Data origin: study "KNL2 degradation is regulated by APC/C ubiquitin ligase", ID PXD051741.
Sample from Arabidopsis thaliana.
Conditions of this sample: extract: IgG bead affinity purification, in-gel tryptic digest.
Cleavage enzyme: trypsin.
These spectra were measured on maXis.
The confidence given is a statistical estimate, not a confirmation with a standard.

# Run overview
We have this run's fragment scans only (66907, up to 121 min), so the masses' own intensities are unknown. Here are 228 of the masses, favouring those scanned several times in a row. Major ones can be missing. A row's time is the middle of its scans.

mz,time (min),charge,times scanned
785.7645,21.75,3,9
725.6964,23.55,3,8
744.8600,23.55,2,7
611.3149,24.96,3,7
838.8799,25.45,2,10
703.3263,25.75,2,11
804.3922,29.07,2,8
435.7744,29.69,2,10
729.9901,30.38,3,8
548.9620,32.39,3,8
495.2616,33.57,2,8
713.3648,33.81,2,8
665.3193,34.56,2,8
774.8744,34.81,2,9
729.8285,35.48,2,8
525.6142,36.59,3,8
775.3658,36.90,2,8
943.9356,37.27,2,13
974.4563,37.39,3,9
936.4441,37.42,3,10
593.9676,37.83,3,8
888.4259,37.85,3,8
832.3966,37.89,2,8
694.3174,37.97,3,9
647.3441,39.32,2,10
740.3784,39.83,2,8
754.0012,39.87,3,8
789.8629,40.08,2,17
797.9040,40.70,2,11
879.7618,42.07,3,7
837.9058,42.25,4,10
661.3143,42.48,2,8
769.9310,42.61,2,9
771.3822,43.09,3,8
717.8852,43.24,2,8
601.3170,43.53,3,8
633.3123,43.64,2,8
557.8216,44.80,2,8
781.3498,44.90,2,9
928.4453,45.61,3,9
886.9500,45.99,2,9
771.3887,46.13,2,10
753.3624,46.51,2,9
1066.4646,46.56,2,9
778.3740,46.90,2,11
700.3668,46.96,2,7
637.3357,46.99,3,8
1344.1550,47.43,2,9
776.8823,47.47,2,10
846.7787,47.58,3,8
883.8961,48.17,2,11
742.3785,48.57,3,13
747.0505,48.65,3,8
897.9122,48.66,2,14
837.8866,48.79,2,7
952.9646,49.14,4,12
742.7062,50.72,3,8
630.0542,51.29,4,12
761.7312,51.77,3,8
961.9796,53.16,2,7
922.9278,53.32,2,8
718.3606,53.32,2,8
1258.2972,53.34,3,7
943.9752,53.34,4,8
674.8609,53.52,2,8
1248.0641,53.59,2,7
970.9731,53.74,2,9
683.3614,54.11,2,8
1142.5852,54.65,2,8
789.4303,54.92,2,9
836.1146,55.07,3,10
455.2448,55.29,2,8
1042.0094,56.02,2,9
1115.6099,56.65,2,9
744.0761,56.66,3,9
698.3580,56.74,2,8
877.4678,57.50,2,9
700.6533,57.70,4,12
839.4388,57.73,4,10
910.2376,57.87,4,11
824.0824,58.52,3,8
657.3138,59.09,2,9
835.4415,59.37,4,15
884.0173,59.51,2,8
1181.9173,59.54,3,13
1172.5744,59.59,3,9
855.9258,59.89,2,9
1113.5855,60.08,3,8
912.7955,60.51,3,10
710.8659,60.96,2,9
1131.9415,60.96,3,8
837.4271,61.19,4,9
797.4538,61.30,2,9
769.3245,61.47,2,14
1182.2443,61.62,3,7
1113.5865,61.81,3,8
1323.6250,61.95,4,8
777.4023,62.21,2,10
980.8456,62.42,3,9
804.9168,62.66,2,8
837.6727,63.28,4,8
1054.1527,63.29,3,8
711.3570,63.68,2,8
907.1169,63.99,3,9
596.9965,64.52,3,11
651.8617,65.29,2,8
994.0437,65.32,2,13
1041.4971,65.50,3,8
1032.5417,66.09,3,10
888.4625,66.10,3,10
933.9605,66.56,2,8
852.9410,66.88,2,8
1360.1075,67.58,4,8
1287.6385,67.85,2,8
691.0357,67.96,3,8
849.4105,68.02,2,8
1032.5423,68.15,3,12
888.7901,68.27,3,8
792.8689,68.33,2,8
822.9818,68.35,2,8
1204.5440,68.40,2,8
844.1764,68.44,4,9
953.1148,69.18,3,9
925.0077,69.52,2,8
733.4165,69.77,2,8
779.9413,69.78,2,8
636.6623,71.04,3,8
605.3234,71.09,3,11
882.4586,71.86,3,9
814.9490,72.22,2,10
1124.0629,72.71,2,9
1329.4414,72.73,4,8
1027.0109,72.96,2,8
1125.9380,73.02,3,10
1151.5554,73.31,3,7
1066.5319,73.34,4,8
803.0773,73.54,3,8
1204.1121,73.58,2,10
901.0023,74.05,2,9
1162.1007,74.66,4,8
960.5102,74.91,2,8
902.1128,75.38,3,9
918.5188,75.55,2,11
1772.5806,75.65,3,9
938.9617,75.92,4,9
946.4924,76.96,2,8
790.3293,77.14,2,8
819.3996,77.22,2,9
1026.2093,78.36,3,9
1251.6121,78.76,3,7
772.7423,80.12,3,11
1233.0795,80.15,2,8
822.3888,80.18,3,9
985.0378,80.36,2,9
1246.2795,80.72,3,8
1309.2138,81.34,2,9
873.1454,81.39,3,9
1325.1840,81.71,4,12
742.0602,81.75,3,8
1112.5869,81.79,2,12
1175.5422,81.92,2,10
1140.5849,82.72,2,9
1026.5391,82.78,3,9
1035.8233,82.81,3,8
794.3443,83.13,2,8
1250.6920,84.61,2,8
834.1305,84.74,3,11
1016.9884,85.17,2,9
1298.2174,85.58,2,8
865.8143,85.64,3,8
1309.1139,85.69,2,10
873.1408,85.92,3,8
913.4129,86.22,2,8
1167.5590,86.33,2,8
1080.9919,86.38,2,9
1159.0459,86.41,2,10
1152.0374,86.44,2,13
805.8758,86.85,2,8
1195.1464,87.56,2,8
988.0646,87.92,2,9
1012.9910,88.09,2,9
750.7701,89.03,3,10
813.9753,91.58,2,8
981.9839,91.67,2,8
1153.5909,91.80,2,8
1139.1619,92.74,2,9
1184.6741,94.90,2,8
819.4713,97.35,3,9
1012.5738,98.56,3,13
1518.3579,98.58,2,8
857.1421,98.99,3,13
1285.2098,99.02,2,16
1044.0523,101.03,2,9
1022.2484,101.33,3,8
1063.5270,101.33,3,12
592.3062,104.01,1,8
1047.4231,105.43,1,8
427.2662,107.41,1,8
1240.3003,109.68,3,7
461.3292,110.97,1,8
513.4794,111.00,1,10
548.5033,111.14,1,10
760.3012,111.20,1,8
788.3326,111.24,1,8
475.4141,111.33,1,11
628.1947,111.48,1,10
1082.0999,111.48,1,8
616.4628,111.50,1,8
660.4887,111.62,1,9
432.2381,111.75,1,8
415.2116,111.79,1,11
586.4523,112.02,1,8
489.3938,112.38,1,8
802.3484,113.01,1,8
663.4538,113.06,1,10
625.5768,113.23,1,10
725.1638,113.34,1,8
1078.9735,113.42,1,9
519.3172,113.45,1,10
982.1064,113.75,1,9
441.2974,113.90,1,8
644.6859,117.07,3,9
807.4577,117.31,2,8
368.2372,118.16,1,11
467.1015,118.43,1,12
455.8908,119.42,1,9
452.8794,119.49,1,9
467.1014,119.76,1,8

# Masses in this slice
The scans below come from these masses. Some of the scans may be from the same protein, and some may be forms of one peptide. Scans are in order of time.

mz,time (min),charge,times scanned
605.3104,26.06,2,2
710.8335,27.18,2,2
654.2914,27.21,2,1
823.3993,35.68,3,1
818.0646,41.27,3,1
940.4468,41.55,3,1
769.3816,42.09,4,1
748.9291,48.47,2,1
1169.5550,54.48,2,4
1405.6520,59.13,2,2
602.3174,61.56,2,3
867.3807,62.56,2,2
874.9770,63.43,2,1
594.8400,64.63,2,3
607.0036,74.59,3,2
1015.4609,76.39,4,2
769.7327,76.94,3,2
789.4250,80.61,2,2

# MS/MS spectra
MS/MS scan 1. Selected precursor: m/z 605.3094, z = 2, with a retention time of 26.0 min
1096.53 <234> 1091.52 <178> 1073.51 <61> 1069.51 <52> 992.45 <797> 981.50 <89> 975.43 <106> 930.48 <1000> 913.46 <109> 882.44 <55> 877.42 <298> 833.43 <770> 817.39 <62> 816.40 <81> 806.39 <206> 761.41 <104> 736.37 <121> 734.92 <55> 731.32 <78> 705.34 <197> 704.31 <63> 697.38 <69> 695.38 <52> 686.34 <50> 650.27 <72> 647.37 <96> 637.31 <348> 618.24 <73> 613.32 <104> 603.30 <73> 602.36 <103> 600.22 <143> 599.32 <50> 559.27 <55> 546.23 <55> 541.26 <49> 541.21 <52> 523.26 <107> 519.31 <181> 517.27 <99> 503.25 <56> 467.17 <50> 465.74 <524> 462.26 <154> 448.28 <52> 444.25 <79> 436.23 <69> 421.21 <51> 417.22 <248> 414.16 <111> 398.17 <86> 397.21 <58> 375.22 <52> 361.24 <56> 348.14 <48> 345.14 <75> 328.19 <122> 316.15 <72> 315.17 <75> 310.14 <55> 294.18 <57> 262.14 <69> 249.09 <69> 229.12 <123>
ID: IDGYNQASTIK
Confidence: 90%
Other contenders: nothing close
Fragment ions:
mz,ion
361.24,y3
448.28,y4
519.31,y5
647.37,y6
761.41,y7
981.50,y9
1096.53,y10
229.12,b2
Another precursor seems to contribute: M(ox)EPPVNSFNR/2 at m/z 603.78, with y4 523.26, y5 637.31, y6 736.37, y7 833.43, y8 930.48

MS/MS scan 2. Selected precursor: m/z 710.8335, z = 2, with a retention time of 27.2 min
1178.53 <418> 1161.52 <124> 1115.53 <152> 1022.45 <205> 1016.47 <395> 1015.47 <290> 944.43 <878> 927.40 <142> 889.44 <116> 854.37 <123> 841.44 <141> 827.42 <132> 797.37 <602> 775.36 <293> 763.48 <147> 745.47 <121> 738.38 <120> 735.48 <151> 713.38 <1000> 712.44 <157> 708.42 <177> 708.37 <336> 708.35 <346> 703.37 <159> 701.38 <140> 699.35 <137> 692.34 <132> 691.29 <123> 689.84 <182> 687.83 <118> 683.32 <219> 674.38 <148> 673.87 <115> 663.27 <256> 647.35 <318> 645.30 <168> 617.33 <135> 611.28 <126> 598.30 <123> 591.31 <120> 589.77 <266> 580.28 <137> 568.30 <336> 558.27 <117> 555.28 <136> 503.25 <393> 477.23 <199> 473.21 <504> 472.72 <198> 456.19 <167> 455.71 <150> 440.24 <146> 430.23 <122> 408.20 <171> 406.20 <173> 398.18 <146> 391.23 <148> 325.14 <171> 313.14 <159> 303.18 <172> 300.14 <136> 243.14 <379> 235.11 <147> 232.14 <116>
ID: LEYAFNDQHAGR
Confidence: 99%
Other contenders: nothing close
Fragment ions:
mz,ion
232.14,y2
303.18,y3
440.24,y4
568.30,y5
683.32,y6
797.37,y7
944.43,y8
472.72,y8++
1015.47,y9
1178.53,y10
589.77,y10++
243.14,b2
406.20,b3
477.23,b4
927.40,y8-NH3

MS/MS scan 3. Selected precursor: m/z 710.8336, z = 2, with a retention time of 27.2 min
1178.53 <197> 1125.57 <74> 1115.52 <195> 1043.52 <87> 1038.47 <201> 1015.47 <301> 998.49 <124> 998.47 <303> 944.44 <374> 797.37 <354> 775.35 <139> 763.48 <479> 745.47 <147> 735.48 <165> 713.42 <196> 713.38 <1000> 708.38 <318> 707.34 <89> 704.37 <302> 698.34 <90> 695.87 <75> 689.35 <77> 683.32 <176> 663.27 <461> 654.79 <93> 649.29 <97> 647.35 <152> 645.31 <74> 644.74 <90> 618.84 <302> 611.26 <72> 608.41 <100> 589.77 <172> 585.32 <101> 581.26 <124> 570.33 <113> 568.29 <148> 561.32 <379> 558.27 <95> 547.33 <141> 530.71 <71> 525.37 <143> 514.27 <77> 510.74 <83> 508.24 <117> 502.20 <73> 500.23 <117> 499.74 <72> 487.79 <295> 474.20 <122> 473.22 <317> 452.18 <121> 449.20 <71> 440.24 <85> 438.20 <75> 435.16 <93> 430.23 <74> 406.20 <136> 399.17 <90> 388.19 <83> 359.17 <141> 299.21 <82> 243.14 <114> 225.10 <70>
Same precursor as scan 2 and at about the same time. Recurring here: that scan's y4, y5, y6, y7, y8, y9, y10 and y10++.
ID: LEYAFNDQHAGR
Confidence: 99%
Other contenders: nothing close
Fragment ions:
mz,ion
440.24,y4
568.29,y5
683.32,y6
797.37,y7
944.44,y8
1015.47,y9
508.24,y9++
1178.53,y10
589.77,y10++
243.14,b2
406.20,b3
581.26,y10-NH3++
388.19,b3-H2O

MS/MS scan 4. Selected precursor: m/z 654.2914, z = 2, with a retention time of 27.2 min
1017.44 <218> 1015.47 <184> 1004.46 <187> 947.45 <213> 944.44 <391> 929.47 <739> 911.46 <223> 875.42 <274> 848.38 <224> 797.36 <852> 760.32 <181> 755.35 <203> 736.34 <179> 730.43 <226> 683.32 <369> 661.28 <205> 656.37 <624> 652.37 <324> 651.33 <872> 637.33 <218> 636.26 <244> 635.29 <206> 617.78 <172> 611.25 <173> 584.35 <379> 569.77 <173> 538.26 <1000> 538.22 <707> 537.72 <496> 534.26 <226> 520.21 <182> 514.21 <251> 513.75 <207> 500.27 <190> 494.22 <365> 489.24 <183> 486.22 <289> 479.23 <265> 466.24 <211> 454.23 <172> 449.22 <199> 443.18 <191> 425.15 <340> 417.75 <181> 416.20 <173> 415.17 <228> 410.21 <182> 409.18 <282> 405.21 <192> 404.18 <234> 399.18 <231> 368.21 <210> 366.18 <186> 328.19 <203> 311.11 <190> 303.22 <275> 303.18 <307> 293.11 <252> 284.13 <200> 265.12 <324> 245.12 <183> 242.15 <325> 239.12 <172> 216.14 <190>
Relative to scan 2, the neutral mass is about 113.08 Da lighter. The peaks in common include that scan's y3, y6, y7, y8 and y9. Shifted by that mass: that scan's b3 to 293.11 (b2 here).
ID: EYAFNDQHAGR
Confidence: 70%
Other contenders: nothing close
Fragment ions:
mz,ion
303.18,y3
683.32,y6
797.36,y7
944.44,y8
1015.47,y9
293.11,b2
265.12,a2

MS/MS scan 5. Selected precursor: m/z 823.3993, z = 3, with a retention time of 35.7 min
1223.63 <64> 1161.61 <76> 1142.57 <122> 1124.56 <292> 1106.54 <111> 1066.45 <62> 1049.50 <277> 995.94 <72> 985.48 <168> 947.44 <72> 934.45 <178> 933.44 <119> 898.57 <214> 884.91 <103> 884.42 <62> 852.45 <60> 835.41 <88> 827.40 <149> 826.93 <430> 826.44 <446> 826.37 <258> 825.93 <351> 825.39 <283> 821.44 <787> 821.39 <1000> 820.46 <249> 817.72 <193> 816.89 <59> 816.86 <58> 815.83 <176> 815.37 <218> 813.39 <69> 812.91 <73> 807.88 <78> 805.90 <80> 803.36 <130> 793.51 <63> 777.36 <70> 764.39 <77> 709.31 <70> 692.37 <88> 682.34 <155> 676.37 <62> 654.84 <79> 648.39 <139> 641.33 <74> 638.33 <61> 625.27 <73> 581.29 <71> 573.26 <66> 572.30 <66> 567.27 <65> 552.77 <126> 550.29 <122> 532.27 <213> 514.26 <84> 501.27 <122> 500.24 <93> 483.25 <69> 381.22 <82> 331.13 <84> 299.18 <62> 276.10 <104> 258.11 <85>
ID: AGELETVATVHSYEEGM(ox)PAVPHK
Confidence: 90%
Other contenders: nothing close
Fragment ions:
mz,ion
381.22,y3
648.39,y6
852.45,y8
884.91,y16++
934.45,y17++
1049.50,y19++
258.11,b3
500.24,b5
835.41,y8-NH3
682.34,b7-H2O
817.72,prec-NH3+++

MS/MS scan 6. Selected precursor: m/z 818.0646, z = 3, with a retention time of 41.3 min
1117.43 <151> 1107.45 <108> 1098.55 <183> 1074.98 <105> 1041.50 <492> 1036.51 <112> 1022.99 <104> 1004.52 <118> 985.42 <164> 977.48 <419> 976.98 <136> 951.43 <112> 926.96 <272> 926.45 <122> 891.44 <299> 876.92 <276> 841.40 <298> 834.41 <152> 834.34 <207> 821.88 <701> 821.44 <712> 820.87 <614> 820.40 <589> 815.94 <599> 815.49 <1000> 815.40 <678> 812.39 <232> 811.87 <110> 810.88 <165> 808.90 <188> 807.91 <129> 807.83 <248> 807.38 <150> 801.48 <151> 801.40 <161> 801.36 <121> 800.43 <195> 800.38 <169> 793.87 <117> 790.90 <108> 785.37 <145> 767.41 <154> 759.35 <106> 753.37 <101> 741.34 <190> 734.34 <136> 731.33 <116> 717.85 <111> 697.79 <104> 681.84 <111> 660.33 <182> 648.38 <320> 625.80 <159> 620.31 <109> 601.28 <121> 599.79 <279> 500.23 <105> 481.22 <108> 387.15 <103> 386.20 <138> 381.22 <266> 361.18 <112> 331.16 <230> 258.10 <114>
Against scan 5, this peptide measures about 16.00 Da lighter. Recurring here: that scan's b3, b5, y3 and y6. Shifted by that mass, divided by the ion's charge: that scan's y16++ to 876.92, y17++ to 926.45, y19++ to 1041.50.
ID: AGELETVATVHSYEEGMPAVPHK
Confidence: 90%
Other contenders: nothing close
Fragment ions:
mz,ion
381.22,y3
648.38,y6
741.34,y13++
841.40,y15++
876.92,y16++
926.45,y17++
976.98,y18++
1041.50,y19++
258.10,b3
500.23,b5
601.28,b6
951.43,b18++
753.37,b8-H2O
812.39,prec-NH3+++

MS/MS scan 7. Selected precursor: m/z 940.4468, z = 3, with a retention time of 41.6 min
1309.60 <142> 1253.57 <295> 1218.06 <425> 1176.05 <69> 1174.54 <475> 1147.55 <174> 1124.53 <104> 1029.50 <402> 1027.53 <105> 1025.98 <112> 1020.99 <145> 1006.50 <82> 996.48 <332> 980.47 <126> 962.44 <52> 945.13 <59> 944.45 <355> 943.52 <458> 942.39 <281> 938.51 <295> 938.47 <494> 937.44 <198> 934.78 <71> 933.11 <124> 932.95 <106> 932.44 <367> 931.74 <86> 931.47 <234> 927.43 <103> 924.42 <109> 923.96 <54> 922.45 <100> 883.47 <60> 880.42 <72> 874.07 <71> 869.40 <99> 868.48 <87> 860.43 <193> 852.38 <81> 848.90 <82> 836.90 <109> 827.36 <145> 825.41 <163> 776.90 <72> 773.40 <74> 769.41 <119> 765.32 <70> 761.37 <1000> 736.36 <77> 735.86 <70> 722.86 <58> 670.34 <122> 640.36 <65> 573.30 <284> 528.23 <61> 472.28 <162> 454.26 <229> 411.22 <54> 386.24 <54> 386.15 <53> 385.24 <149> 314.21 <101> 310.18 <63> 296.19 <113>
ID: ISLASPAETSADKGDASASEAVPDVTDSK
Confidence: 90%
Other contenders: nothing close
Fragment ions:
mz,ion
761.37,y7
860.43,y8
931.47,y9
1147.55,y11
1025.98,y21++
1174.54,y24++
1218.06,y25++
1253.57,y26++
314.21,b3
385.24,b4
472.28,b5
640.36,b7
769.41,b8
836.90,b18++
880.42,b19++
980.47,b21++
296.19,b3-H2O
454.26,b5-H2O
1020.99,b22-H2O++
934.78,prec-NH3+++
528.23,int(PDVTD)

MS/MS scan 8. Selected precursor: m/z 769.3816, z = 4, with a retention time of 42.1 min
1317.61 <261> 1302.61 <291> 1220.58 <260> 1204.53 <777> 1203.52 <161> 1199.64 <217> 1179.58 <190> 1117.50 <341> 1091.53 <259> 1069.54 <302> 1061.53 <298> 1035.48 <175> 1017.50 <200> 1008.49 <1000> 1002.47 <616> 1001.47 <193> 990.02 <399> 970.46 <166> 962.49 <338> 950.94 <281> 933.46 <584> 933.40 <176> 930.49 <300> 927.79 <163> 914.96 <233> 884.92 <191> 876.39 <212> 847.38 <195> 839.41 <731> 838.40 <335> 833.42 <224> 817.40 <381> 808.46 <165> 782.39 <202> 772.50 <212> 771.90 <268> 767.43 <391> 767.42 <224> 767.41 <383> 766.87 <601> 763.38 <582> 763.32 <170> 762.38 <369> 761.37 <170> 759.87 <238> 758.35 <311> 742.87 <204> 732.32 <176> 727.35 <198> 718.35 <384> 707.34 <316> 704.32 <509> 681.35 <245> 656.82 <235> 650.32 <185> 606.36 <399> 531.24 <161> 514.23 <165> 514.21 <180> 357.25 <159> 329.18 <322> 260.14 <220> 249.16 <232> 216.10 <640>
ID: YITQSGKPTVVDQMLNTEVTTNQHVDR
Confidence: 60%
Other contenders: nothing close
Fragment ions:
mz,ion
970.46,y8
1069.54,y9
707.34,y12++
950.94,y16++
933.46,y25+++
650.32,b6
884.92,y15-NH3++
1091.53,y19-H2O++
761.37,b7-NH3
249.16,a2

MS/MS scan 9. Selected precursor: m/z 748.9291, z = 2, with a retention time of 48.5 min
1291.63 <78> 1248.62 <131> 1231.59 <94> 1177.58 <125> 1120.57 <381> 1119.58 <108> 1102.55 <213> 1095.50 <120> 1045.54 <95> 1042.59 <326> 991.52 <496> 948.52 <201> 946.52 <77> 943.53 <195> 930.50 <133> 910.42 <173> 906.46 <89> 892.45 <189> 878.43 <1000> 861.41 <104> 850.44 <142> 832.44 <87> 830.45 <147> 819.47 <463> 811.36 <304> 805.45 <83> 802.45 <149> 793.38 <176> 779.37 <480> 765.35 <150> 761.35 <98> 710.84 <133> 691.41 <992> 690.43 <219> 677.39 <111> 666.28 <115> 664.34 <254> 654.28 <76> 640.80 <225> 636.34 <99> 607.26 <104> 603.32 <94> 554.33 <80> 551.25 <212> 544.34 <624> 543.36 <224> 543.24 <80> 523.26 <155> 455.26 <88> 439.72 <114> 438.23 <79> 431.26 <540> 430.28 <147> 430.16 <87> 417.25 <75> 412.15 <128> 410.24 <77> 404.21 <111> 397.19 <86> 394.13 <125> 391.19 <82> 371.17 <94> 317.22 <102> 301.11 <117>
ID: GANLVVINLGSANVR
Confidence: 90%
Other contenders: nothing close
Fragment ions:
mz,ion
603.32,y6
830.45,y8
943.53,y9
1042.59,y10
455.26,b5
554.33,b6
438.23,b5-NH3

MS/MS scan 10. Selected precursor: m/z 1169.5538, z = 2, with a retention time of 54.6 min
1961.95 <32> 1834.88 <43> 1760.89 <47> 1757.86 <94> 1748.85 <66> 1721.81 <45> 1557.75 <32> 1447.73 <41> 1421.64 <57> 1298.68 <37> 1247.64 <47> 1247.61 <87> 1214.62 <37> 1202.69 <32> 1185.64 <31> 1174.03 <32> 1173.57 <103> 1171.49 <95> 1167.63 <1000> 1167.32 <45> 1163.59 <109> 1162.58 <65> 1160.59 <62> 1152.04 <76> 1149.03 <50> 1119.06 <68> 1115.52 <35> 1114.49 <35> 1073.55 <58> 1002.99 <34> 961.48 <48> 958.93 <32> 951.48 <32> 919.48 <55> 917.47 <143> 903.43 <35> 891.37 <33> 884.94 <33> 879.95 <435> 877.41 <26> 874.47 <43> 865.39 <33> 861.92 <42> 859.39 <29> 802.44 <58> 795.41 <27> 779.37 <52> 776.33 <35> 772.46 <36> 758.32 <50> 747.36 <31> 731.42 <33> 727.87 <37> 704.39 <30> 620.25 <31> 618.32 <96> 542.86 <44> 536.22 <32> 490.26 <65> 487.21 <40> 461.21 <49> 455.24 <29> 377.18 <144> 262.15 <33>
ID: SAATSSN(deam)GVDSLSSGVDALQISDR
Confidence: 90%
Other contenders: nothing close
Fragment ions:
mz,ion
377.18,y3
490.26,y4
618.32,y5
802.44,y7
917.47,y8
1160.59,y11
1447.73,y14
620.25,b7
776.33,b9
891.37,b10
1421.64,b16
487.21,b6-H2O

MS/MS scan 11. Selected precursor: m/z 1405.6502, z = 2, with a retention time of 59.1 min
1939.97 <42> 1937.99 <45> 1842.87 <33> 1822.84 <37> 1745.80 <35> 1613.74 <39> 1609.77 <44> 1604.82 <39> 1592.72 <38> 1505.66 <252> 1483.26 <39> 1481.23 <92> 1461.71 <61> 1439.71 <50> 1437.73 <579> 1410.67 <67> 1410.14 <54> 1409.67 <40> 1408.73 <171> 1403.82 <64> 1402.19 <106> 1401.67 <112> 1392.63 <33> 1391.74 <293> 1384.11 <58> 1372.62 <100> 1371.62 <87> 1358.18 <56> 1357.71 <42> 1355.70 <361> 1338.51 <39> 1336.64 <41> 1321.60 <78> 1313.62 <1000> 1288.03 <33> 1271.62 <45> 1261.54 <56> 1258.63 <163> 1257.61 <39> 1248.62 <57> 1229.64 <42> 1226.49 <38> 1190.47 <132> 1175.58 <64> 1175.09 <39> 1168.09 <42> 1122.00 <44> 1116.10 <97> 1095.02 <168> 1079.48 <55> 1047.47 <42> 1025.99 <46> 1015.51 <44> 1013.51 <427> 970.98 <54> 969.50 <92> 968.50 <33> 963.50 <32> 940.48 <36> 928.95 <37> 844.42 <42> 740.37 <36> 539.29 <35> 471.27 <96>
ID: GPVEGVIFTDYGTDMGSGSTVPGDPAGAR
Confidence: 60%
Other contenders: nothing close
Fragment ions:
mz,ion
471.27,y5
740.37,y8
940.48,y10
539.29,b6
1015.51,b10
1336.64,b13

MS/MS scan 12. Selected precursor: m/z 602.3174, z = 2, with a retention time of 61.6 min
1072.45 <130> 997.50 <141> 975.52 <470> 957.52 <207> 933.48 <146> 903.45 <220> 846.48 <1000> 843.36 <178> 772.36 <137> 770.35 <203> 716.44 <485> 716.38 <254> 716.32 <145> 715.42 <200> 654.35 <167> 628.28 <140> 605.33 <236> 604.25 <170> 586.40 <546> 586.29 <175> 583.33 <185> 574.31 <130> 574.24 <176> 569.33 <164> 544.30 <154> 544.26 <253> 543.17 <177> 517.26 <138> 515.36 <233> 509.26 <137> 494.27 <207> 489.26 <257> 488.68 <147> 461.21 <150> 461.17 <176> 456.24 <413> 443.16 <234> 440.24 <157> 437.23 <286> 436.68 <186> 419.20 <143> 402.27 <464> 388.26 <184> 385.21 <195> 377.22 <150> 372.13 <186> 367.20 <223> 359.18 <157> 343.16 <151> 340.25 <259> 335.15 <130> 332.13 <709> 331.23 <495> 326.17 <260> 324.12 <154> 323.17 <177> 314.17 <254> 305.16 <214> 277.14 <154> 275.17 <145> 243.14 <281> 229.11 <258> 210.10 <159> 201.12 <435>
ID: DLEMEALAALK
Confidence: 99%
Other contenders: nothing close
Fragment ions:
mz,ion
331.23,y3
402.27,y4
515.36,y5
586.40,y6
715.42,y7
846.48,y8
975.52,y9
229.11,b2
957.52,y9-H2O
201.12,a2
314.17,int(EAL)
332.13,int(MEA)
385.21,int(EALA)
461.17,int(EMEA)

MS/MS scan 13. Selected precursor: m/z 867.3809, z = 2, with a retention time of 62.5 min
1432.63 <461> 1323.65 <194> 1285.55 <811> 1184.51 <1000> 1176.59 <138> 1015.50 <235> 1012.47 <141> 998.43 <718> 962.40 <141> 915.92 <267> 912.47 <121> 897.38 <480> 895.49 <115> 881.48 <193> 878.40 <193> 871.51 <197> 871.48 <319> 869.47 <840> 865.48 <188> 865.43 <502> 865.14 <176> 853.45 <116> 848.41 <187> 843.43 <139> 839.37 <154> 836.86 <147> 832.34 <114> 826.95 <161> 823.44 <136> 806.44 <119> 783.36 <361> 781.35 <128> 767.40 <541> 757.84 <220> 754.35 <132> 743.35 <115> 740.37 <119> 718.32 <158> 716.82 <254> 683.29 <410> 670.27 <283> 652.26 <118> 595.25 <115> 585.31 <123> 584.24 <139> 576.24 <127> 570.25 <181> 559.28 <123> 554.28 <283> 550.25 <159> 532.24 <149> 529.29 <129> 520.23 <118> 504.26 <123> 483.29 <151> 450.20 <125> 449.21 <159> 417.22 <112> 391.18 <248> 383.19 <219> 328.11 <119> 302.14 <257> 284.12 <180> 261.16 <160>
ID: DSVFTWTDVYEDEK
Confidence: 99%
Other contenders: nothing close
Fragment ions:
mz,ion
391.18,y3
520.23,y4
683.29,y5
897.38,y7
998.43,y8
1184.51,y9
1285.55,y10
1432.63,y11
716.82,y11++
302.14,b3
449.21,b4
550.25,b5
584.24,y9-NH3++
757.84,y12-NH3++
284.12,b3-H2O
532.24,b5-H2O
718.32,b6-H2O

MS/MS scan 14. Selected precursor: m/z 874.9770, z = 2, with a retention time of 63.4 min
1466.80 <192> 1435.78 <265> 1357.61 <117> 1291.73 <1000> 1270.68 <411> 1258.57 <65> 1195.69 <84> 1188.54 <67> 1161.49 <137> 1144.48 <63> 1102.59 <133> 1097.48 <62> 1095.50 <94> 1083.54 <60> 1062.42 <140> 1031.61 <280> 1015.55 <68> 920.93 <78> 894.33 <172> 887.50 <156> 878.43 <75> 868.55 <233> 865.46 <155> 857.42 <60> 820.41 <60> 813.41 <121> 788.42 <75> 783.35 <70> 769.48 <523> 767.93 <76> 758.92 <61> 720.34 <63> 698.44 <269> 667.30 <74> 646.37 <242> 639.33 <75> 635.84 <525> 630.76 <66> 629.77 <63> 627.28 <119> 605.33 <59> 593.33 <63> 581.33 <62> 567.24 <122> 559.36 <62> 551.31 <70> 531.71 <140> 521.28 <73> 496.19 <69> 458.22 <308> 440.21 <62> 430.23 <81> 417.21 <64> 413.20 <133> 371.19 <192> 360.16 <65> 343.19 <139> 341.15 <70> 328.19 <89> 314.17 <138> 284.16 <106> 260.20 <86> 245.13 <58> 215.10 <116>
ID: DVVGSPYYVAPEVLLK
Confidence: 99%
Other contenders: nothing close
Fragment ions:
mz,ion
260.20,y2
698.44,y6
769.48,y7
868.55,y8
1031.61,y9
1291.73,y11
646.37,y11++
1435.78,y13
767.93,y14++
215.10,b2
314.17,b3
371.19,b4
458.22,b5
758.92,y14-H2O++
440.21,b5-H2O
430.23,a5

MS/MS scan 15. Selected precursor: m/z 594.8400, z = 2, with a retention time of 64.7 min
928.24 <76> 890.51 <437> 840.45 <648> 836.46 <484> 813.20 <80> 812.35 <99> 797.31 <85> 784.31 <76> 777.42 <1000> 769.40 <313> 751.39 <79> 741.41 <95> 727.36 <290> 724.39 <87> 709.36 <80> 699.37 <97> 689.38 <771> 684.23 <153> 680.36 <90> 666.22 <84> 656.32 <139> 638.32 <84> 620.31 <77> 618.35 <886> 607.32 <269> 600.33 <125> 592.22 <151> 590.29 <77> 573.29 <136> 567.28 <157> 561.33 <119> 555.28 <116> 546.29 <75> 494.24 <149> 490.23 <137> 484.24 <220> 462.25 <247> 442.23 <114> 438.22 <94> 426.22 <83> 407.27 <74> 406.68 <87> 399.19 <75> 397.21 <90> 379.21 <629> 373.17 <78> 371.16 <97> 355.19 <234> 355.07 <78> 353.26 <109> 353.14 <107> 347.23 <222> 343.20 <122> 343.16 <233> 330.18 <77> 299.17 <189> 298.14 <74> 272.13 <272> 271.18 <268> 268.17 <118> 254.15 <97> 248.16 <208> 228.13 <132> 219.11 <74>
ID: GGAILGILDFGR
Confidence: 90%
Other contenders: nothing close
Fragment ions:
mz,ion
379.21,y3
494.24,y4
607.32,y5
777.42,y7
890.51,y8
299.17,b4
590.29,y5-NH3
271.18,a4

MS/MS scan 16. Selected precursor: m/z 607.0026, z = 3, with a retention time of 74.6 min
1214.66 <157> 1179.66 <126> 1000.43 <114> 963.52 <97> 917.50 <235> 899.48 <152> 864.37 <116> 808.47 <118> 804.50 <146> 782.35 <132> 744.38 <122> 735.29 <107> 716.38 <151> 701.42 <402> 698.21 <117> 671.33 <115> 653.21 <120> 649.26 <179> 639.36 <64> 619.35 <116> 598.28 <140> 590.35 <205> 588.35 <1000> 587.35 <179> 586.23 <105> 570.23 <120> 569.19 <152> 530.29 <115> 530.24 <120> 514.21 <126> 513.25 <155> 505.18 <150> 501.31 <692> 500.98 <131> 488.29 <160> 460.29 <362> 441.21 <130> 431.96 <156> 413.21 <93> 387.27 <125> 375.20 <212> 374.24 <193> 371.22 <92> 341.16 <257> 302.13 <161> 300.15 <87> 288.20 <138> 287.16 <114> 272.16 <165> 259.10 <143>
ID: GLFGIVSDIDTLSGGIVR
Confidence: 90%
Other contenders: nothing close
Fragment ions:
mz,ion
387.27,y3
501.31,y5
588.35,y6
701.42,y7
917.50,y9
375.20,b4
488.29,b5
587.35,b6
899.48,y9-H2O
460.29,a5
302.13,int(VSD)

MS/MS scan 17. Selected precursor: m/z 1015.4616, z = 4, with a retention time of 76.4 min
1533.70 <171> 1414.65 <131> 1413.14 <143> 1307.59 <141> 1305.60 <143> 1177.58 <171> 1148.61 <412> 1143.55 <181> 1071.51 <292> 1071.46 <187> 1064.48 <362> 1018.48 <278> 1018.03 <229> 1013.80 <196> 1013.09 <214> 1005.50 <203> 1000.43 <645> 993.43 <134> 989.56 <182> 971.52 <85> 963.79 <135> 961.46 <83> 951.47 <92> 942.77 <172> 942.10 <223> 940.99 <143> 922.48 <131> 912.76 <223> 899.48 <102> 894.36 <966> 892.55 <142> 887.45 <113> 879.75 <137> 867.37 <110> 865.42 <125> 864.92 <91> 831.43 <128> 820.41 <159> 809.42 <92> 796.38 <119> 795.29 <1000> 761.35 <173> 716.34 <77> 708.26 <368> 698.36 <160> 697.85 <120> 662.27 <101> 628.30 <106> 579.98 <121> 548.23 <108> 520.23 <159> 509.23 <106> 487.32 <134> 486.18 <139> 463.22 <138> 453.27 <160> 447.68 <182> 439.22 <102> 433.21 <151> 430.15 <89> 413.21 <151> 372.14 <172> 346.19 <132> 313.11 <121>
ID: EIPIPDQMDIYHLSHEIEATDMSSLEAVVSC(cam)DEER
Confidence: 60%
Other contenders: nothing close
Fragment ions:
mz,ion
433.21,y3
548.23,y4
708.26,y5
795.29,y6
894.36,y7
447.68,y7++
993.43,y8
453.27,b4
1533.70,b27++
509.23,int(HEIE)

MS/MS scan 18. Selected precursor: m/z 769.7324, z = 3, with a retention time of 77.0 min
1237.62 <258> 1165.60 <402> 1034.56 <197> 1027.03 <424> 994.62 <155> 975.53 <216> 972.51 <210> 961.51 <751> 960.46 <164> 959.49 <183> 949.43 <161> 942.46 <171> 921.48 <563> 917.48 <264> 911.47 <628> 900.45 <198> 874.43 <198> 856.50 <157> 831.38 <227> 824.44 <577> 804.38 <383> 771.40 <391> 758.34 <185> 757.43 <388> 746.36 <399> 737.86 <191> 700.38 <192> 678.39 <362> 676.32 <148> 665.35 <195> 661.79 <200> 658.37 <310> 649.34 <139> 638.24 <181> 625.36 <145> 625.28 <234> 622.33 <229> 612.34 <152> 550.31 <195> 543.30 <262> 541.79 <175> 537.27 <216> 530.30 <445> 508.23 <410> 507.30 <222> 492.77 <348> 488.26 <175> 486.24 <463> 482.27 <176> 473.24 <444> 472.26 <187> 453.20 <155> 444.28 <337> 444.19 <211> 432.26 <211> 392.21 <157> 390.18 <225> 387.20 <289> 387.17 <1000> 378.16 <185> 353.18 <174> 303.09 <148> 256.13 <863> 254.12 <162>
ID: (ac)-AAAMVSSAGGLLAMLNEPHPSLK
Confidence: 90%
Other contenders: nothing close
Fragment ions:
mz,ion
444.28,y4
678.39,y6
921.48,y8
1034.56,y9
1165.60,y10
824.44,y16++
911.47,y18++
256.13,b3
387.17,b4
486.24,b5

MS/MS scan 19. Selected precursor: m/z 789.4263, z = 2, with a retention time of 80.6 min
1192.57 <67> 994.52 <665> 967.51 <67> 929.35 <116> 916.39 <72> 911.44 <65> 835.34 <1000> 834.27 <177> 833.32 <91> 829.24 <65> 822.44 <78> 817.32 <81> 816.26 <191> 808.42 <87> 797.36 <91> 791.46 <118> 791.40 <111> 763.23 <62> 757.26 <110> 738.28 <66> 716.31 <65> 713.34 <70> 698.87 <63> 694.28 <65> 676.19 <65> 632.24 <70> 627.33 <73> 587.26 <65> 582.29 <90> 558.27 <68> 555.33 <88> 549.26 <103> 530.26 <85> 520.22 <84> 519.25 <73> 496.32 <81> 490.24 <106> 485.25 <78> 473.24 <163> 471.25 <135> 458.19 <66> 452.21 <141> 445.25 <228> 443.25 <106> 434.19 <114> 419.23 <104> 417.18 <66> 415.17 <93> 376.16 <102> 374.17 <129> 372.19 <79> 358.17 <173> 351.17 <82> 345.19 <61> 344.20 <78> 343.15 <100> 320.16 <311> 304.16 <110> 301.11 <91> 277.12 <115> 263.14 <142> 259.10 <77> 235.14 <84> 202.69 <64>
ID: LDLELPALLYMMR
Confidence: 90%
Other contenders: nothing close
Fragment ions:
mz,ion
713.34,y5
994.52,y8
471.25,b4
443.25,a4

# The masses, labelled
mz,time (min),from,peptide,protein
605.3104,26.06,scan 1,IDGYNQASTIK,ARP9
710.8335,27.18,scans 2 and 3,LEYAFNDQHAGR,OEP80
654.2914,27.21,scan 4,EYAFNDQHAGR (uncertain),"OEP80, if the peptide is right"
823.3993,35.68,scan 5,AGELETVATVHSYEEGM(ox)PAVPHK,ARP9
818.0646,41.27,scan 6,AGELETVATVHSYEEGMPAVPHK,ARP9
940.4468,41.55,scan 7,ISLASPAETSADKGDASASEAVPDVTDSK,a variant or close relative of ARP9
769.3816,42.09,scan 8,YITQSGKPTVVDQMLNTEVTTNQHVDR (uncertain),"ARP9, if the peptide is right"
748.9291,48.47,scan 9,GANLVVINLGSANVR,ARP9
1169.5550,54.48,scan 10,SAATSSN(deam)GVDSLSSGVDALQISDR,ABCF1
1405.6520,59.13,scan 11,GPVEGVIFTDYGTDMGSGSTVPGDPAGAR (uncertain),"OEP80, if the peptide is right"
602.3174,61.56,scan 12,DLEMEALAALK,OEP80
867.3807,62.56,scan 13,DSVFTWTDVYEDEK,ARP9
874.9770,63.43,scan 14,DVVGSPYYVAPEVLLK,CPK6 (or a close relative)
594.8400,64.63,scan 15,GGAILGILDFGR,ARP9
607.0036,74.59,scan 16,GLFGIVSDIDTLSGGIVR,OEP80
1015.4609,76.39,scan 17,EIPIPDQMDIYHLSHEIEATDMSSLEAVVSC(cam)DEER (uncertain),"ABCF1, if the peptide is right"
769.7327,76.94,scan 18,(ac)-AAAMVSSAGGLLAMLNEPHPSLK,RPN2B
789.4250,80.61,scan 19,LDLELPALLYMMR,ABCF1

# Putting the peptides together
- Scans 1, 5, 6, 7, 9, 13 and 15: 6 peptides of Actin-related protein 9 (ARP9, Q9LSW2) or of its close relatives. Scan 8 may belong here too.
- Scans 2, 3, 12 and 16: 3 peptides of Outer envelope protein 80, chloroplastic (OEP80, Q9C5J8). These scans cover residues 181-191, 291-308 and 712-723 of its 732 residues. Scans 4 and 11 may belong here too.
- Scans 10 and 19: 2 peptides of ABC transporter F family member 1 (ABCF1, Q9FJH6). These scans cover residues 31-54 and 456-468 of its 595 residues. Scan 17 may belong here too.